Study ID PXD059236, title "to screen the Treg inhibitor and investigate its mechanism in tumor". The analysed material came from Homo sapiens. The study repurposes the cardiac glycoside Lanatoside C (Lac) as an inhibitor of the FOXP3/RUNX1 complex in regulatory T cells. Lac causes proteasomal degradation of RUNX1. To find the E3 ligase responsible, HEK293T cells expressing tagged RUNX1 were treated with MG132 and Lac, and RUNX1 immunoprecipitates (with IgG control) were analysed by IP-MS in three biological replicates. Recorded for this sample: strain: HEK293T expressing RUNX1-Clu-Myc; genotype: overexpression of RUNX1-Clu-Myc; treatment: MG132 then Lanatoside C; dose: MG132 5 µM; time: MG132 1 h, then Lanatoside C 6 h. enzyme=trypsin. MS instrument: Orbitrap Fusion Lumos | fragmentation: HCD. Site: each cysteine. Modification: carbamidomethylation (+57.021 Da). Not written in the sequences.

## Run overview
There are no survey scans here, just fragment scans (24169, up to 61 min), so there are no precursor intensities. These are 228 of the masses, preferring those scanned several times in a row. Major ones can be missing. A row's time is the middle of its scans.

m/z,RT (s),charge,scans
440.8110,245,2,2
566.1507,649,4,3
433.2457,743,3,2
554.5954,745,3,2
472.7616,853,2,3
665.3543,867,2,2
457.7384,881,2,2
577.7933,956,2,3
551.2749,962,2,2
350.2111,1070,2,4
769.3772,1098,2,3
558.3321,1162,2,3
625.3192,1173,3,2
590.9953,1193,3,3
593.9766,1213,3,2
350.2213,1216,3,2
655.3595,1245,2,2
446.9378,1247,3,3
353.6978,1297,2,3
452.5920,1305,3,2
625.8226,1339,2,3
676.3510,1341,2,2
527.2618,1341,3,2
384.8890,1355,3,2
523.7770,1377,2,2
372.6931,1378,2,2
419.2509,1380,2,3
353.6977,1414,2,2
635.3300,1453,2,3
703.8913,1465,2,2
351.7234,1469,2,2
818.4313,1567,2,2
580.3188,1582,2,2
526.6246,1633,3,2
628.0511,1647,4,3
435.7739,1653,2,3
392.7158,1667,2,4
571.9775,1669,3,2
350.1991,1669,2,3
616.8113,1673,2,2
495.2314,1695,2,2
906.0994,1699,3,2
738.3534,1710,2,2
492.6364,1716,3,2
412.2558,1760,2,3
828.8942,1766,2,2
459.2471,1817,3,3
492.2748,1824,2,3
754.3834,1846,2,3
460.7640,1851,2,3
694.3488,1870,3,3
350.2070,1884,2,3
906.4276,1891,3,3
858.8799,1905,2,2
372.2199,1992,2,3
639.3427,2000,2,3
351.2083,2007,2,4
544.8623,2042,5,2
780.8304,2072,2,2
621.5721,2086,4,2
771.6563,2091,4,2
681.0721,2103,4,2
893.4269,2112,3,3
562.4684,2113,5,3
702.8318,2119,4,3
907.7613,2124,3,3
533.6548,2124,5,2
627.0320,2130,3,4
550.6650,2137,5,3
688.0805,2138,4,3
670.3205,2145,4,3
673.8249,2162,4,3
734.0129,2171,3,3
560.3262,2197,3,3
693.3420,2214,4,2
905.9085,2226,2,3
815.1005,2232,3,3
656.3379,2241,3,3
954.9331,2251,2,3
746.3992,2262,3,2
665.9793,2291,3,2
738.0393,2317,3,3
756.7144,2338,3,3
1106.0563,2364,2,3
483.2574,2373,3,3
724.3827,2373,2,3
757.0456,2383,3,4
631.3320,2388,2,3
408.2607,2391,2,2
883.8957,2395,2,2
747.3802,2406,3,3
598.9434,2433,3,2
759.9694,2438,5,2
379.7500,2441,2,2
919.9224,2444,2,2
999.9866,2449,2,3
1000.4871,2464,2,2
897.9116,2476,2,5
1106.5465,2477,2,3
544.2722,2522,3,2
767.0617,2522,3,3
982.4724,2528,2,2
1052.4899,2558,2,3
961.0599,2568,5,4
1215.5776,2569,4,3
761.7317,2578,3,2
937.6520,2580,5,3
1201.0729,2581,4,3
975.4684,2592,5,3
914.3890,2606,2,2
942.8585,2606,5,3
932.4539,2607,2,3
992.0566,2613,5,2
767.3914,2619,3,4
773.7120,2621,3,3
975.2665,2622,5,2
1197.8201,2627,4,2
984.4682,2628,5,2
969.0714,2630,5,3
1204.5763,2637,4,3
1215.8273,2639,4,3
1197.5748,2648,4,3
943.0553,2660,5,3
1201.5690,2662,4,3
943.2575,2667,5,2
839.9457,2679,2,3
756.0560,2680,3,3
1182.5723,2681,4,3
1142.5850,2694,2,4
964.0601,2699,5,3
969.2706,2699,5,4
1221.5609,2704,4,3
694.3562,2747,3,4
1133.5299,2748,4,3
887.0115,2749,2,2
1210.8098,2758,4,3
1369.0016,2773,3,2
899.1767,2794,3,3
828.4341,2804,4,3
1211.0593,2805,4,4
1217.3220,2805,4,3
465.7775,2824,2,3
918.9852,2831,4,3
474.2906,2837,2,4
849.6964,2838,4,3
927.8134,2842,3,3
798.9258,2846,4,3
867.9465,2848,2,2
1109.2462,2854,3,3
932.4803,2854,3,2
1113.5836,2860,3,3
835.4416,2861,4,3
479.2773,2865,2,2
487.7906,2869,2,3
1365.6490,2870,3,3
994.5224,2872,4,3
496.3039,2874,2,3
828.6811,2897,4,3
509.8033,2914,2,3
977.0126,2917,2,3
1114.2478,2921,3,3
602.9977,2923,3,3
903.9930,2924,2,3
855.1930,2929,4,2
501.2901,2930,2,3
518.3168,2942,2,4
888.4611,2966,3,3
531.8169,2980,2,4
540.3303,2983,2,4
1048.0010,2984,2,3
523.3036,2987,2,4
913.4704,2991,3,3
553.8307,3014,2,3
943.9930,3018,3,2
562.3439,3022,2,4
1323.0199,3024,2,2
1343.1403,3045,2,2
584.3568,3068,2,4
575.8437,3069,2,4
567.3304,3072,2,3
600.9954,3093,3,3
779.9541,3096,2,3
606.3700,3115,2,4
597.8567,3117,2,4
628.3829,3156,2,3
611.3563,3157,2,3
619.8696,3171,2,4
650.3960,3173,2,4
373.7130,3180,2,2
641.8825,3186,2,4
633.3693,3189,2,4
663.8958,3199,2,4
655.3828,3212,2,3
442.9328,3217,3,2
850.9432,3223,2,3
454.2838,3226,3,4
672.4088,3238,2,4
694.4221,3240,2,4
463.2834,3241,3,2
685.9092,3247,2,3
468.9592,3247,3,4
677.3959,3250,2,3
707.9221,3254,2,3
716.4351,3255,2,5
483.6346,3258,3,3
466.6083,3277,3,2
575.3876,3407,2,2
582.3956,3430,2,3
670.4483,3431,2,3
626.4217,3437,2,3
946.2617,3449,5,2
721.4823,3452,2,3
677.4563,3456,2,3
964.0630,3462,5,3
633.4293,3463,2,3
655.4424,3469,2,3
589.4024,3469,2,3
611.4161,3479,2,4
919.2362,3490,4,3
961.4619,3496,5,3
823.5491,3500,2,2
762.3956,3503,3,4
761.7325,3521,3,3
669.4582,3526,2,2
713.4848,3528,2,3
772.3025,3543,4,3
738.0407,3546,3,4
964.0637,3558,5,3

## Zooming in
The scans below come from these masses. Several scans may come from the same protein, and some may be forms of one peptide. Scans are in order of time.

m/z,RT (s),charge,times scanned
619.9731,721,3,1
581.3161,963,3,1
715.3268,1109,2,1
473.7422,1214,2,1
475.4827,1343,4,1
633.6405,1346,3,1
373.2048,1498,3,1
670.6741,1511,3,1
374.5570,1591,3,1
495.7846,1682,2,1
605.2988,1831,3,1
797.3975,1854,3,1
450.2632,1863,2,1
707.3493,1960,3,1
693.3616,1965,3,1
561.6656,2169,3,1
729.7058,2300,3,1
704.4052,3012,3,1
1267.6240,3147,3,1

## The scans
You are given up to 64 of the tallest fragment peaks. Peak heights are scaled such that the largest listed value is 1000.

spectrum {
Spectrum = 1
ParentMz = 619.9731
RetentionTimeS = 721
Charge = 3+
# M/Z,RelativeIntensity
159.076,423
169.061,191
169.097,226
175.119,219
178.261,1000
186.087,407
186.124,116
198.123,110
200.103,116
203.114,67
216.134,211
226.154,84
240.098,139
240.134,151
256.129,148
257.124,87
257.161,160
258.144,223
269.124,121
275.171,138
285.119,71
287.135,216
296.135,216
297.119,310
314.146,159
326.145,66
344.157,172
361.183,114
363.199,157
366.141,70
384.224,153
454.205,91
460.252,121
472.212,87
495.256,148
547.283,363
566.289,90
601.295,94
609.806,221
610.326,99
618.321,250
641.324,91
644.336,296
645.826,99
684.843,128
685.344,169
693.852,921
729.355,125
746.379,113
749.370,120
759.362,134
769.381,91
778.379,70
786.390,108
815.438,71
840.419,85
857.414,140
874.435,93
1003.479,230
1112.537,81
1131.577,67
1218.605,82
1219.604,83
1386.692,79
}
Candidate: SAQGQPASKEQQASGQQK
Match probability: 99%
Protein: DNA-binding protein SMUBP-2 (IGHMBP2, P38935)
Labelled peaks: 693.852 [y13^2], 159.076 [b2], 186.087 [int. QG], 547.283 [y5], 618.321 [y6], 1003.479 [y9], 169.097 [int. PA], 258.144 [y2-NH3], 609.806 [y11^2], 287.135 [b3], 216.134 [int. SK], 344.157 [b4], 685.344 [y13-NH3^2], 257.161 [y2-H2O], 314.146 [int. QGQ], 384.224 [int. PASK], 256.129 [int. PAS], 857.414 [y8-NH3], 275.171 [y2], 684.843 [y13-H2O^2], 729.355 [y7-NH3], 269.124 [b3-H2O], 460.252 [y4], 749.370 [y14-NH3^2], 200.103 [int. AQ], 746.379 [y7], 198.123 [int. SK-H2O], 786.390 [y15^2], 601.295 [y6-NH3], 874.435 [y8], 454.205 [b5-H2O], 641.324 [int. PASKEQ], 566.289 [y10^2], 257.124 [int. QQ], 472.212 [b5], 1219.604 [y11 iso1], 1218.605 [y11], 1112.537 [b11], 1386.692 [y13], 1131.577 [y10], 326.145 [b4-H2O]

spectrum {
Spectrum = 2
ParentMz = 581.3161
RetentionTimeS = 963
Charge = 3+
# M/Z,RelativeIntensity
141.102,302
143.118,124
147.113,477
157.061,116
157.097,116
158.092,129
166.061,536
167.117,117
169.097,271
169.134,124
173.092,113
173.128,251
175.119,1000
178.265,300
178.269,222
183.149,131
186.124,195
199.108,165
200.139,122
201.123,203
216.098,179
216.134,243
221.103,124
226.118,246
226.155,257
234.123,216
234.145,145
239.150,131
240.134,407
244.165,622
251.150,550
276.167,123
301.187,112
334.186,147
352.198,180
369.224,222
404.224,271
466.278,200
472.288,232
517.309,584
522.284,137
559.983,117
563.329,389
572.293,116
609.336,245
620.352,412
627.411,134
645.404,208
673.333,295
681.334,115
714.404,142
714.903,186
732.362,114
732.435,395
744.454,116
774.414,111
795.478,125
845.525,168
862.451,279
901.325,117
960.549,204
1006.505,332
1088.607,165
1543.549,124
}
Candidate: IHM(ox)QKQDLSKLQTR
Match probability: 99%
Protein: Ribosome production factor 2 homolog (RPF2, Q9H7B2)
Labelled peaks: 175.119 [y1], 517.309 [y4], 251.150 [b2], 732.435 [y6], 404.224 [y3], 645.404 [y5], 960.549 [y8], 845.525 [y7], 1088.607 [y9], 334.186 [b3-CH4SO], 158.092 [y1-NH3], 276.167 [y2], 559.983 [p-CH4SO^3]

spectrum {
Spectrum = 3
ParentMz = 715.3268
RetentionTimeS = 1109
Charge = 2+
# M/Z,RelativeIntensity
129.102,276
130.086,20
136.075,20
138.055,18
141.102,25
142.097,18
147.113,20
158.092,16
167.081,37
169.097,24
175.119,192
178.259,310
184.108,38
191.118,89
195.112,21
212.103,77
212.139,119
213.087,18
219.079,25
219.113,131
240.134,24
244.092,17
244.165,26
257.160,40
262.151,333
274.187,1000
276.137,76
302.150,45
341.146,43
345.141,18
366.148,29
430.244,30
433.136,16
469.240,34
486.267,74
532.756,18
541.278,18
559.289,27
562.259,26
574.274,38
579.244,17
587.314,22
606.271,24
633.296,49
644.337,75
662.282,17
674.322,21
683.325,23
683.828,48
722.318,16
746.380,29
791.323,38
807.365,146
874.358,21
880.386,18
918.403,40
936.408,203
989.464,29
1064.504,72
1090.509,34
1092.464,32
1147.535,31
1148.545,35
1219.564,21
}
Candidate: FAM(ox)KEM(diox)GTPDVR
Match probability: 90%
Protein: Large ribosomal subunit protein eL31 (RPL31, P62899)
Labelled peaks: 274.187 [y2], 936.408 [y8], 175.119 [y1], 807.365 [y7], 219.113 [b2], 191.118 [a2], 276.137 [int. M(ox)K], 644.337 [y6], 486.267 [y4], 1064.504 [y9], 302.150 [b3-CH4SO], 257.160 [y2-NH3], 918.403 [y8-H2O], 574.274 [y10-CH4SO^2], 1148.545 [y10-CH4SO iso1], 469.240 [y4-NH3], 1092.464 [b10-CH4SO], 1147.535 [y10-CH4SO], 430.244 [b4-CH4SO], 366.148 [b3], 559.289 [b5-CH4SO], 219.079 [int. AM(ox)], 606.271 [y10^2], 683.325 [p-CH4SO^2], 587.314 [y5], 880.386 [b8-CH4SO], 213.087 [int. PD], 532.756 [y9^2], 722.318 [b6-CH4SO], 158.092 [y1-NH3]

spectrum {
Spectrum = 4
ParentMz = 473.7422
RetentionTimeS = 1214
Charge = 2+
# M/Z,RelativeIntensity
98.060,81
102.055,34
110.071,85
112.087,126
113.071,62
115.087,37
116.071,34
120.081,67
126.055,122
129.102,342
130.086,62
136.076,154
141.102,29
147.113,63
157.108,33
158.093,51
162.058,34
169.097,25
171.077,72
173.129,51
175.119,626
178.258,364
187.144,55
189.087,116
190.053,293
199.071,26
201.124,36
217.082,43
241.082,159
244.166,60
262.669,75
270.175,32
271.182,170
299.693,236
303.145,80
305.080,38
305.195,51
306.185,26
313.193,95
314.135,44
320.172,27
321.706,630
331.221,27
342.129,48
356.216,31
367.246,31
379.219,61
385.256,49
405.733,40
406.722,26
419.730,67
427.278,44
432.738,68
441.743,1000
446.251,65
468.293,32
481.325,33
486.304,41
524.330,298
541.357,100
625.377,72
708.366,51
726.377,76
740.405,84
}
Candidate: (ac)-M(ox)DTPLRR
Match probability: 99%
Protein: Coiled-coil domain-containing protein 86 (CCDC86, Q9H6F5)
Labelled peaks: 441.743 [p-CH4SO^2], 321.706 [y5^2], 175.119 [y1], 524.330 [y4-NH3], 190.053 [b1], 271.182 [y4^2], 241.082 [b2-CH4SO], 112.087 [imm. R-NH3], 541.357 [y4], 313.193 [y5-NH3^2], 740.405 [y6-NH3], 262.669 [y4-NH3^2], 625.377 [y5-NH3], 379.219 [y6^2], 158.093 [y1-NH3], 708.366 [b6-CH4SO], 342.129 [b3-CH4SO], 314.135 [int. DTP], 427.278 [y3-NH3], 305.080 [b2], 162.058 [a1], 157.108 [y1-H2O], 468.293 [int. TPLR], 367.246 [int. PLR], 331.221 [y2]

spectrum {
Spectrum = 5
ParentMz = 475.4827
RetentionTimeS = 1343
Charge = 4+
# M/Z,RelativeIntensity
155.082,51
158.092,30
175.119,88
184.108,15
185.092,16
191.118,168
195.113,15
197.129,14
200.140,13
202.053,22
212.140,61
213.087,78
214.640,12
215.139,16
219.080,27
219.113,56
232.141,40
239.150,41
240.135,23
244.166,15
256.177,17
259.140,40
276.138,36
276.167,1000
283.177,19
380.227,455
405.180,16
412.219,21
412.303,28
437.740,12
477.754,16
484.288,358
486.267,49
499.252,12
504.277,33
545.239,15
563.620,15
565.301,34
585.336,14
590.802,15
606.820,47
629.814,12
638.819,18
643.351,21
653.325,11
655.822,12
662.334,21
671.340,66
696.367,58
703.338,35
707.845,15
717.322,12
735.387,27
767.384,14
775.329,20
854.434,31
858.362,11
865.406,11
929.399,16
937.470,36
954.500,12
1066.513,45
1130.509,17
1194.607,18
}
Relative to scan 3, the neutral mass is about 469.26 Da heavier. The peaks in common include scan 3's b2 and y1. Shifted by that mass, divided by the ion's charge: that scan's y9^2 to 767.384 (y13^2 here).
Candidate: FAM(ox)KEM(ox)GTPDVRIDTR
Match probability: 99%
Protein: Large ribosomal subunit protein eL31 (RPL31, P62899)
Labelled peaks: 276.167 [y2], 380.227 [y6^2], 484.288 [int. DVRI], 191.118 [a2], 175.119 [y1], 213.087 [int. PD], 671.340 [y12-CH4SO^2], 696.367 [int. PDVRID], 219.113 [b2], 486.267 [y8^2], 606.820 [y11-CH4SO^2], 259.140 [y2-NH3], 276.138 [int. M(ox)K], 703.338 [y12^2], 565.301 [y10^2], 504.277 [y4], 158.092 [y1-NH3], 219.080 [int. AM(ox)], 735.387 [y13-CH4SO^2], 643.351 [y5-NH3], 638.819 [y11^2], 256.177 [int. VR], 477.754 [y8-NH3^2], 405.180 [int. M(ox)KE], 185.092 [int. PD-CO], 767.384 [y13^2], 954.500 [y8-NH3], 629.814 [y11-H2O^2], 437.740 [y7^2]

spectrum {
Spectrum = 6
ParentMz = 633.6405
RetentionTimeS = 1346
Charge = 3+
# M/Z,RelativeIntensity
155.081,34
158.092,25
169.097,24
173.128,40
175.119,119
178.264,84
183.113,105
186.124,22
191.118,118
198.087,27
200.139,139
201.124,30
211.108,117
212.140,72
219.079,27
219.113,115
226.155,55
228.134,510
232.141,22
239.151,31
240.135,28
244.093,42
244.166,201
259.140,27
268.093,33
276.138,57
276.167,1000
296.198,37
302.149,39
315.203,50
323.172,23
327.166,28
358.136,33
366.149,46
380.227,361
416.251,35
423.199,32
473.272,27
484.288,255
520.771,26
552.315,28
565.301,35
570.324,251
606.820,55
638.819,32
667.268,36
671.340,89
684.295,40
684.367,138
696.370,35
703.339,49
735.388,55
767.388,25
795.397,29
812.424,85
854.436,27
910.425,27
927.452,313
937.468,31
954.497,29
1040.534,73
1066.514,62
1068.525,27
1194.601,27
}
The same neutral mass as scan 5, in a different charge state and at about the same time. Shared peaks include that scan's b2, y1, y2, y6^2, y10^2, y11^2, y12^2 and y13^2.
Candidate: FAM(ox)KEM(ox)GTPDVRIDTR
Match probability: 99%
Protein: Large ribosomal subunit protein eL31 (RPL31, P62899)
Labelled peaks: 276.167 [y2], 380.227 [y6^2], 484.288 [int. DVRI], 175.119 [y1], 191.118 [a2], 219.113 [b2], 671.340 [y12-CH4SO^2], 606.820 [y11-CH4SO^2], 735.388 [y13-CH4SO^2], 703.339 [y12^2], 366.149 [b3], 302.149 [b3-CH4SO], 696.370 [int. PDVRID], 565.301 [y10^2], 638.819 [y11^2], 954.497 [y8-NH3], 259.140 [y2-NH3], 767.388 [y13^2], 158.092 [y1-NH3]

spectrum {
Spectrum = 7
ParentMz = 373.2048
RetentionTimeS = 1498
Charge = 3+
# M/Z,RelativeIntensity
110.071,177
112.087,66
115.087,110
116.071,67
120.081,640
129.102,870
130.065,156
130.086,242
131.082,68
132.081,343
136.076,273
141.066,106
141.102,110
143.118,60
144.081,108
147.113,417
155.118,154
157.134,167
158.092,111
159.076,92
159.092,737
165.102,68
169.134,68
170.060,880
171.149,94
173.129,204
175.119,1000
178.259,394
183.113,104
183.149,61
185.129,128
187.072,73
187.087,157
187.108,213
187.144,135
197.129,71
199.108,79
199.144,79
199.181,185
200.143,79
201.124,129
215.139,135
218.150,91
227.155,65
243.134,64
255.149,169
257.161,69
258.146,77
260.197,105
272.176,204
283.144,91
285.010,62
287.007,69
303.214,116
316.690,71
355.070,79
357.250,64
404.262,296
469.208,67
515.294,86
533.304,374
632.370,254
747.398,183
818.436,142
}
Candidate: WIADVETKR
Match probability: 99%
Protein: E3 ISG15--protein ligase HERC5 (HERC5, Q9UII4)
Labelled peaks: 175.119 [y1], 159.092 [imm. W], 533.304 [y4], 404.262 [y3], 632.370 [y5], 272.176 [a2], 747.398 [y6], 818.436 [y7], 303.214 [y2], 158.092 [y1-NH3], 515.294 [y4-H2O], 316.690 [y5^2], 112.087 [imm. R-NH3]

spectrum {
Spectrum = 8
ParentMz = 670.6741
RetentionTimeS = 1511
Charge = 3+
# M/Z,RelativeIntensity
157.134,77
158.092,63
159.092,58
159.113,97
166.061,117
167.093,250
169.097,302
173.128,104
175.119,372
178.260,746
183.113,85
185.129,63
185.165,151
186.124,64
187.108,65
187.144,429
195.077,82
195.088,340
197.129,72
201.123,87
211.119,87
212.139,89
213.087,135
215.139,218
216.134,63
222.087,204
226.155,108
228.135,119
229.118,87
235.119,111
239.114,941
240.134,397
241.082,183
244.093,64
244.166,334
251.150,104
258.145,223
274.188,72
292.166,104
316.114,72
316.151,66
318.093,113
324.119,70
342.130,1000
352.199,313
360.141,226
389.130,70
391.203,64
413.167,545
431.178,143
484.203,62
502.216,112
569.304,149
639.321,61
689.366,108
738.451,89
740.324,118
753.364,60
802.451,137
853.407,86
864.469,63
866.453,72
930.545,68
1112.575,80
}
Candidate: THLASDDLYKLSM(ox)KM(ox)PK
Match probability: 99%
Protein: Ribosome production factor 2 homolog (RPF2, Q9H7B2)
Labelled peaks: 239.114 [b2], 244.166 [y2], 352.199 [b3], 802.451 [y7-CH4SO], 740.324 [b7], 226.155 [y2-H2O], 689.366 [y6-CH4SO], 211.119 [a2], 853.407 [b8], 866.453 [y7], 930.545 [y8-CH4SO], 391.203 [y3], 753.364 [y6]

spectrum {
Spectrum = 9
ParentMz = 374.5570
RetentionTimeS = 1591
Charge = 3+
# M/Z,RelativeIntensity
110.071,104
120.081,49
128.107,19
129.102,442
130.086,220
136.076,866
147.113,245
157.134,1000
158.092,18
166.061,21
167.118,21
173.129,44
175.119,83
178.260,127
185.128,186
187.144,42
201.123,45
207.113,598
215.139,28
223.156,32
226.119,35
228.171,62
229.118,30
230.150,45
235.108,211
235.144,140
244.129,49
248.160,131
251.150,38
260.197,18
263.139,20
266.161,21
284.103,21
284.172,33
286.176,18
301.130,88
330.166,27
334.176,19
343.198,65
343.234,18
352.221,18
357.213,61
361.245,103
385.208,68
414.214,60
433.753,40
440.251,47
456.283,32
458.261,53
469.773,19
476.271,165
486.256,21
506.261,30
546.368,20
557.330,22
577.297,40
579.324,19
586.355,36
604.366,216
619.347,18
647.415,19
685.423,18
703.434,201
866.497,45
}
Candidate: no peptide assigned

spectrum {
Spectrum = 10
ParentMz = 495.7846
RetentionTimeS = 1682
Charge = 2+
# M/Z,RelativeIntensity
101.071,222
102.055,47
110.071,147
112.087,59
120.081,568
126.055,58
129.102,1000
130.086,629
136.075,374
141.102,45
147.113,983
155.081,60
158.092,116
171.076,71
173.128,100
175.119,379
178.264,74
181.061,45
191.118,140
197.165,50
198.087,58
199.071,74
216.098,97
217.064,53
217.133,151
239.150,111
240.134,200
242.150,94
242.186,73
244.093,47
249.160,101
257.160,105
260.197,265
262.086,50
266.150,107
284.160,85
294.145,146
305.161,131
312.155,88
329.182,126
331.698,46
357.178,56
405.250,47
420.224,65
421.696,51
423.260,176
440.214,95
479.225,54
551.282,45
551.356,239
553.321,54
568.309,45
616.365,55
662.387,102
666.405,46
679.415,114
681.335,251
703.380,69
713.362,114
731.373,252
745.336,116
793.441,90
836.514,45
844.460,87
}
Candidate: (pyro)-QSIQKYIK
Match probability: 99%
Protein: Histone H1.0 (H1-0, P07305)
Labelled peaks: 129.102 [y1-H2O], 147.113 [y1], 130.086 [y1-NH3], 136.075 [imm. Y], 260.197 [y2], 731.373 [b6], 551.356 [y4], 101.071 [imm. Q], 423.260 [y3], 294.145 [b3-H2O], 329.182 [int. SIQ], 713.362 [b6-H2O], 679.415 [y5], 257.160 [int. QK], 662.387 [y5-NH3], 440.214 [b4], 242.150 [int. IQ], 312.155 [b3], 844.460 [b7], 284.160 [a3], 199.071 [b2], 242.186 [y2-H2O], 171.076 [a2], 703.380 [a6], 420.224 [int. QKY], 405.250 [y3-H2O], 331.698 [y5-NH3^2], 551.282 [b5-NH3], 568.309 [b5], 181.061 [b2-H2O]

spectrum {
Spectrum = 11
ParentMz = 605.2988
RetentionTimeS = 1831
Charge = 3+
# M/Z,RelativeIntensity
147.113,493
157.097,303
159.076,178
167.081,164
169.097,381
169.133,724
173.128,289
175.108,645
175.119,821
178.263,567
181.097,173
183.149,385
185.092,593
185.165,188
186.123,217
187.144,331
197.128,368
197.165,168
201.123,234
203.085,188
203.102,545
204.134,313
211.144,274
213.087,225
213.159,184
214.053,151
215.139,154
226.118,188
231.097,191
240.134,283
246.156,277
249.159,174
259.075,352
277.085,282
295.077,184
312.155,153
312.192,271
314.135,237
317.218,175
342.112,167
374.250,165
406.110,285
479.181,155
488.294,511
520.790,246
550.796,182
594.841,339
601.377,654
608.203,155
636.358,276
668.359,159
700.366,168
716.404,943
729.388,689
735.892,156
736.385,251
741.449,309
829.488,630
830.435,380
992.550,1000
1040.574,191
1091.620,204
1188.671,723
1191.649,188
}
Candidate: TTEM(ox)M(ox)PVYLDLNKAR
Match probability: 99%
Protein: E3 ISG15--protein ligase HERC5 (HERC5, Q9UII4)
Labelled peaks: 992.550 [y8], 716.404 [y6], 175.119 [y1], 169.133 [int. PV-CO], 1188.671 [y10], 601.377 [y5], 175.108 [a2], 829.488 [y7], 185.092 [b2-H2O], 203.102 [b2], 488.294 [y4], 197.128 [int. PV], 259.075 [int. EM(ox)-H2O], 594.841 [y10^2], 277.085 [int. EM(ox)], 246.156 [y2], 636.358 [y11-CH4SO^2], 314.135 [b3-H2O], 213.087 [int. TE-H2O], 1091.620 [y9], 231.097 [int. TE], 295.077 [int. M(ox)M(ox)], 374.250 [y3], 668.359 [y11^2], 608.203 [b5-H2O], 479.181 [b4]

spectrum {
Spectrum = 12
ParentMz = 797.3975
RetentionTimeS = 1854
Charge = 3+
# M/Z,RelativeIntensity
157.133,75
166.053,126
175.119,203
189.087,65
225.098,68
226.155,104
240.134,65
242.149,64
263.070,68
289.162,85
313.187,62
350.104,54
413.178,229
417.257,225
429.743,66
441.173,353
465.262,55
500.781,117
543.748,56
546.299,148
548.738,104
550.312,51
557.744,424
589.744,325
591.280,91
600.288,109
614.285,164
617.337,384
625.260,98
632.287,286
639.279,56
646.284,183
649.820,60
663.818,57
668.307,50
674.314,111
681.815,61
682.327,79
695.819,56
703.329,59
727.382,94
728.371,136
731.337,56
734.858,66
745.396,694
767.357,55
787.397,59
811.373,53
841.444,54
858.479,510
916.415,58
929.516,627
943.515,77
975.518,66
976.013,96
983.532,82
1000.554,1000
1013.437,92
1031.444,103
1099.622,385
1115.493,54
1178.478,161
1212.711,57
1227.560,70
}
Candidate: STDHPKYSDM(ox)IVAAIQAEKNR
Match probability: 99%
Protein: Histone H1.0 (H1-0, P07305)
Labelled peaks: 1000.554 [y9], 745.396 [y6], 929.516 [y8], 858.479 [y7], 1099.622 [y10], 617.337 [y5], 441.173 [b4], 589.744 [b10^2], 413.178 [a4], 417.257 [y3], 175.119 [y1], 646.284 [b11^2], 1178.478 [b10], 546.299 [y4], 728.371 [y6-NH3], 500.781 [y9^2], 226.155 [int. PK], 1031.444 [b9], 976.013 [y17^2 iso1], 727.382 [y6-H2O], 1013.437 [b9-H2O], 591.280 [int. PKYSD], 289.162 [y2], 983.532 [y9-NH3], 943.515 [y17-CH4SO^2], 1227.560 [b11-CH4SO], 263.070 [int. DM(ox)], 975.518 [y17^2], 429.743 [y7^2], 189.087 [b2], 242.149 [int. IQ], 313.187 [int. AIQ], 916.415 [b8], 1212.711 [y11], 695.819 [b12^2], 731.337 [b13^2], 465.262 [y8^2], 350.104 [int. SDM(ox)], 811.373 [b7-H2O], 550.312 [y10^2]

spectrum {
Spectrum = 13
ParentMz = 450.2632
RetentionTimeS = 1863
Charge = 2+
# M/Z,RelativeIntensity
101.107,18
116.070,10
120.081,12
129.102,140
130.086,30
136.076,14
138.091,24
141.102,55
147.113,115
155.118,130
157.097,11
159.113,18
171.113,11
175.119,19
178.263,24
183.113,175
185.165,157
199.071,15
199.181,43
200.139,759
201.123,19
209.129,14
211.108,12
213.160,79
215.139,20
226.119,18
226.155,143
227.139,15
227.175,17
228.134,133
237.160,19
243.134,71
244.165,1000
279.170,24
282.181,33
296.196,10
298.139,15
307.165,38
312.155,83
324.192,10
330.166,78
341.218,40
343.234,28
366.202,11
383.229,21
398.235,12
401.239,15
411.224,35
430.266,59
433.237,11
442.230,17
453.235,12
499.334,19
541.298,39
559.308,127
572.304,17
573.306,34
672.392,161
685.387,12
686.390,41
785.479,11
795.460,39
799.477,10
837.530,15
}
Candidate: NLLDTVPK
Match probability: 40%
Not ruled out: NLLDTPVK [35%]
The peaks leave doubt about the order of one residue pair.
Labelled peaks under the best match: 244.165 [y2], 200.139 [a2], 183.113 [int. TV-H2O], 672.392 [y6], 226.155 [y2-H2O], 129.102 [y1-H2O], 228.134 [b2], 559.308 [y5], 147.113 [y1], 312.155 [int. LDT-H2O], 330.166 [int. LDT], 199.181 [int. LL-CO], 341.218 [b3], 541.298 [y5-H2O], 130.086 [y1-NH3], 343.234 [y3], 201.123 [int. TV], 101.107 [imm. K], 227.175 [int. LL], 227.139 [y2-NH3], 211.108 [b2-NH3], 785.479 [y7], 324.192 [b3-NH3]

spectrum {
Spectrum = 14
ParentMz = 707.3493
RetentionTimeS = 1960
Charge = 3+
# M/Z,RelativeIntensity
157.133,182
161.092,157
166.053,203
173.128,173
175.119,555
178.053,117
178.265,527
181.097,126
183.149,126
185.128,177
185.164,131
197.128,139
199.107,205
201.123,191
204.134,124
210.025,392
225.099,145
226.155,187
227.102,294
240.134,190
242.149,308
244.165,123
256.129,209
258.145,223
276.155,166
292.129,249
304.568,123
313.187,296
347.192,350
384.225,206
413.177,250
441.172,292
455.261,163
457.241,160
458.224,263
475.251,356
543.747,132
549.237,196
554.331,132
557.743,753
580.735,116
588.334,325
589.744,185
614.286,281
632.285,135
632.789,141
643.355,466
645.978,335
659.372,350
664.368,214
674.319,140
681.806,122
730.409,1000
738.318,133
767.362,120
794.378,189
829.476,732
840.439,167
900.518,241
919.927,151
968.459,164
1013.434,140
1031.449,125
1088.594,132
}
Against scan 12, this peptide measures about 270.14 Da lighter. Recurring here: that scan's b4, b9 and b10^2. Moved by the same mass: scan 12's y4 to 276.155 (y2 here), y5 to 347.192 (y3 here), y6 to 475.251 (y4 here), y7 to 588.334 (y5 here), y8 to 659.372 (y6 here).
Candidate: STDHPKYSDM(ox)IVAAIQAEK
Match probability: 99%
Protein: Histone H1.0 (H1-0, P07305)
Labelled peaks: 730.409 [y7], 829.476 [y8], 475.251 [y4], 659.372 [y6], 347.192 [y3], 588.334 [y5], 242.149 [int. VAA], 313.187 [int. AIQ], 441.172 [b4], 458.224 [y4-NH3], 413.177 [a4], 258.145 [y2-H2O], 384.225 [int. AAIQ], 589.744 [b10^2], 840.439 [y15^2], 276.155 [y2], 457.241 [y4-H2O], 161.092 [a2], 1013.434 [b9-H2O], 1031.449 [b9], 580.735 [b10-H2O^2]

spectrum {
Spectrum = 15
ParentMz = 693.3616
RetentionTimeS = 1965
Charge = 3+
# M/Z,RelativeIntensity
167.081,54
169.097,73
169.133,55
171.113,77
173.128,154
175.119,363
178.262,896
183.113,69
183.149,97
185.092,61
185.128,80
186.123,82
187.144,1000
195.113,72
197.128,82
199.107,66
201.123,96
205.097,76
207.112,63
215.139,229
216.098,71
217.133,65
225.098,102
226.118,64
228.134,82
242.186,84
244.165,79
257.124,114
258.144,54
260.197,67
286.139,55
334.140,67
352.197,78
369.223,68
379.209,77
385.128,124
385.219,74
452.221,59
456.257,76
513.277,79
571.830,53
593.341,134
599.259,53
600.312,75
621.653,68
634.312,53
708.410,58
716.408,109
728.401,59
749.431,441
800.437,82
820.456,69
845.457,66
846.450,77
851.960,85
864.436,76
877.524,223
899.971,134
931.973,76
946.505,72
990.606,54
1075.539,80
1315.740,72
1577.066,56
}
Candidate: RIDQSKFQETEFLSPPR
Match probability: 99%
Protein: Lamina-associated polypeptide 2, isoform alpha (TMPO, P42166)
Labelled peaks: 175.119 [y1], 716.408 [y6], 1075.539 [y9], 513.277 [b4], 352.197 [y3-NH3], 456.257 [y4], 600.312 [b5], 385.219 [b3], 946.505 [y8], 369.223 [y3], 845.457 [y7], 728.401 [b6]

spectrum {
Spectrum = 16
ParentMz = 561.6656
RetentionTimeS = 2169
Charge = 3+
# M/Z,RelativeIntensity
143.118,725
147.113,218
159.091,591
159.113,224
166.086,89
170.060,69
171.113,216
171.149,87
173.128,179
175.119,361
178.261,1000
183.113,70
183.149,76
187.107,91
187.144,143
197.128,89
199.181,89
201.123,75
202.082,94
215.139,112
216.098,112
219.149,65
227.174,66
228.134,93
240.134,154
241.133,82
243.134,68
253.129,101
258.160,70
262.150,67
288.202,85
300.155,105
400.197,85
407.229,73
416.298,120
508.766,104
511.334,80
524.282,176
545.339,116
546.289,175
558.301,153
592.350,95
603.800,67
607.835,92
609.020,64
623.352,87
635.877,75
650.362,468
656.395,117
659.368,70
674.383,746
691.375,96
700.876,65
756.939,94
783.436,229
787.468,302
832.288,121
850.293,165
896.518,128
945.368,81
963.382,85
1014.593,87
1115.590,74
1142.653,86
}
Candidate: GLELKQNLIEELRK
Match probability: 99%
Protein: mRNA turnover protein 4 homolog (MRTO4, Q9UKD2)
Labelled peaks: 674.383 [y5], 143.118 [a2], 787.468 [y6], 783.436 [b7], 147.113 [y1], 171.113 [b2], 896.518 [b8], 416.298 [y3], 545.339 [y4], 300.155 [b3], 756.939 [y12^2], 1014.593 [y8], 1142.653 [y9], 635.877 [y10^2]

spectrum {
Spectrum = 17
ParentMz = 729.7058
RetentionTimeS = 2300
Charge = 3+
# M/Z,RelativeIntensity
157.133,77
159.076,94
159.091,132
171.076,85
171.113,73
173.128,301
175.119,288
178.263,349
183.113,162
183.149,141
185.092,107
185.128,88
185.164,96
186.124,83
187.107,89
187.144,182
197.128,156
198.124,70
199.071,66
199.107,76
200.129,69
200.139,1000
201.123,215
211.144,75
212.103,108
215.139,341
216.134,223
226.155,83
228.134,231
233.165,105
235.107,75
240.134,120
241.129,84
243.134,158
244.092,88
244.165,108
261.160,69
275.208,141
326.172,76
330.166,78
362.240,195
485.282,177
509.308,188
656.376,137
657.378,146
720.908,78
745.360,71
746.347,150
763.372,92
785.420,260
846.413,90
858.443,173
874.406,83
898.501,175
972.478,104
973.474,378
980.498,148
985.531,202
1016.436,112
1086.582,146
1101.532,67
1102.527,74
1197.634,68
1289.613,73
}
Candidate: NITRPFEDQTSLEFFSKK
Match probability: 99%
Protein: Ribosome production factor 2 homolog (RPF2, Q9H7B2)
Labelled peaks: 200.139 [a2], 973.474 [b8], 785.420 [y6], 228.134 [b2], 985.531 [y8], 362.240 [y3], 509.308 [y4], 485.282 [b4], 898.501 [y7], 858.443 [b7], 980.498 [y16^2], 1086.582 [y9], 275.208 [y2], 656.376 [y5], 330.166 [int. SLE], 1102.527 [b9 iso1], 1289.613 [b11], 1101.532 [b9]

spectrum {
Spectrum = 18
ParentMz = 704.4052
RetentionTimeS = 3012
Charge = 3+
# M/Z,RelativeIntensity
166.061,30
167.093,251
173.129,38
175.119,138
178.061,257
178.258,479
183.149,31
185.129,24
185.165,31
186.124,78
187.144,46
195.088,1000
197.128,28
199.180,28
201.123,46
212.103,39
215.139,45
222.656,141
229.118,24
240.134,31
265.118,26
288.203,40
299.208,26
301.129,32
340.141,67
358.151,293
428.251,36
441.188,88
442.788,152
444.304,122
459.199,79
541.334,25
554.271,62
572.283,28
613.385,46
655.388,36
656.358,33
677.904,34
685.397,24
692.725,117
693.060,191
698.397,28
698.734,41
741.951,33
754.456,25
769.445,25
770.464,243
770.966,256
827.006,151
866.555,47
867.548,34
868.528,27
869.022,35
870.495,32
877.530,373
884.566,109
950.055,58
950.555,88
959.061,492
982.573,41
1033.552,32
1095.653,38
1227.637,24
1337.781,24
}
Candidate: GHYTIGKEIIDLVLDRIR
Match probability: 99%
Protein: Tubulin alpha-1B chain (TUBA1B, P68363) (or a close relative)
Labelled peaks: 195.088 [b2], 959.061 [y16^2], 877.530 [y15^2], 358.151 [b3], 770.966 [y13^2 iso1], 167.093 [a2], 770.464 [y13^2], 442.788 [y7^2], 827.006 [y14^2], 222.656 [y3^2], 175.119 [y1], 444.304 [y3], 884.566 [y7], 441.188 [b4-H2O], 950.555 [y16-NH3^2], 459.199 [b4], 186.124 [int. GK], 340.141 [b3-H2O], 554.271 [b5-H2O], 950.055 [y16-H2O^2], 866.555 [y7-H2O], 187.144 [int. TI-CO], 613.385 [y10^2], 201.123 [int. ID-CO], 215.139 [int. TI], 982.573 [y8-NH3], 698.734 [p-NH3^3], 288.203 [y2], 1095.653 [y9-NH3], 428.251 [int. IGKE], 655.388 [y5-NH3], 869.022 [y15-NH3^2], 677.904 [y11^2], 867.548 [y7-NH3], 741.951 [y12^2], 301.129 [int. HY], 197.128 [int. TI-H2O], 698.397 [p-H2O^3], 572.283 [b5], 868.528 [y15-H2O^2], 265.118 [int. YT], 299.208 [int. IGK], 754.456 [y6-NH3], 229.118 [int. ID], 685.397 [y17^3], 1227.637 [b11], 1337.781 [y11-NH3]

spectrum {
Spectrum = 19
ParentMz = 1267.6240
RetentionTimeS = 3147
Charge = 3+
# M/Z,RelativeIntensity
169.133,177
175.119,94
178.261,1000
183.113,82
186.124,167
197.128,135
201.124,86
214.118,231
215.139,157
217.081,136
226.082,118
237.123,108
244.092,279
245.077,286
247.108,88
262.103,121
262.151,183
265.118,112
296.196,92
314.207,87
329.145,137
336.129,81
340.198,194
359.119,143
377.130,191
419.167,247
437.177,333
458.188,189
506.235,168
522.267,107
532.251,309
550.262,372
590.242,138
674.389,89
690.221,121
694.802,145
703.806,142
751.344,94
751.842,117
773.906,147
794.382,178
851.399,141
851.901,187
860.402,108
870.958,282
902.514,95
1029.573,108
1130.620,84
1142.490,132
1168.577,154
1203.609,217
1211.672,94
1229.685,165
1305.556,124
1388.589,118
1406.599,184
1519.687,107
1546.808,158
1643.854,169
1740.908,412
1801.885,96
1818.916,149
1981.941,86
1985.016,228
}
Candidate: NEDEDSPNKLYTLVTYVPVTTFKNLQTVNVDEN isolated at M+1
Match probability: 90%
Protein: Large ribosomal subunit protein eL31 (RPL31, P62899)
Labelled peaks: 245.077 [y2-NH3], 244.092 [b2], 340.198 [int. PNK], 377.130 [y3], 458.188 [y4-H2O], 851.901 [b15-NH3^2], 1406.599 [b12], 1546.808 [y27-H2O^2], 1818.916 [y16], 694.802 [b12-H2O^2], 359.119 [b3], 703.806 [b12^2], 851.399 [b15-H2O^2], 590.242 [y5], 329.145 [int. NVD], 1142.490 [b10], 1305.556 [b11], 690.221 [b6], 262.103 [y2], 1388.589 [b12-H2O], 226.082 [b2-H2O], 751.842 [b13-NH3^2], 860.402 [b15^2], 1519.687 [b13], 1801.885 [y16-NH3], 751.344 [b13-H2O^2], 296.196 [int. VPV], 674.389 [int. PVTTFK], 314.207 [int. TLV], 1981.941 [b17]

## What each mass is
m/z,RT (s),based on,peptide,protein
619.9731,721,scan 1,SAQGQPASKEQQASGQQK,IGHMBP2
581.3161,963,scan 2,IHM(ox)QKQDLSKLQTR,RPF2
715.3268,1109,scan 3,FAM(ox)KEM(diox)GTPDVR,RPL31
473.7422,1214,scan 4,(ac)-M(ox)DTPLRR,CCDC86
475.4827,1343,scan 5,FAM(ox)KEM(ox)GTPDVRIDTR,RPL31
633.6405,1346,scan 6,FAM(ox)KEM(ox)GTPDVRIDTR,RPL31
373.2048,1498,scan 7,WIADVETKR,HERC5
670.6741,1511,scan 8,THLASDDLYKLSM(ox)KM(ox)PK,RPF2
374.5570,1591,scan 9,unlabelled,-
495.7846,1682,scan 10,(pyro)-QSIQKYIK,H1-0
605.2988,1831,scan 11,TTEM(ox)M(ox)PVYLDLNKAR,HERC5
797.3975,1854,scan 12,STDHPKYSDM(ox)IVAAIQAEKNR,H1-0
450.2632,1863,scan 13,NLLDTVPK (only a guess),-
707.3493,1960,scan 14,STDHPKYSDM(ox)IVAAIQAEK,H1-0
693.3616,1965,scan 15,RIDQSKFQETEFLSPPR,TMPO
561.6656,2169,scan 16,GLELKQNLIEELRK,MRTO4
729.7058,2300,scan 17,NITRPFEDQTSLEFFSKK,RPF2
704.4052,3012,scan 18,GHYTIGKEIIDLVLDRIR,TUBA1B (or a close relative)
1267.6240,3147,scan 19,NEDEDSPNKLYTLVTYVPVTTFKNLQTVNVDEN isolated at M+1,RPL31

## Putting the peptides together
- Scans 2, 8 and 17: 3 peptides of Ribosome production factor 2 homolog (RPF2, Q9H7B2). These scans cover residues 67-84, 228-244 and 266-279 of its 306 residues.
- Scans 3, 5, 6 and 19: 3 peptides of Large ribosomal subunit protein eL31 (RPL31, P62899). These scans cover residues 52-67 and 93-125 of its 125 residues.
- Scans 7 and 11: 2 peptides of E3 ISG15--protein ligase HERC5 (HERC5, Q9UII4). These scans cover residues 399-407 and 435-449 of its 1024 residues.
- Scans 10, 12 and 14: 3 peptides of Histone H1.0 (H1-0, P07305). These scans cover residues 22-42 and 48-55 of its 194 residues.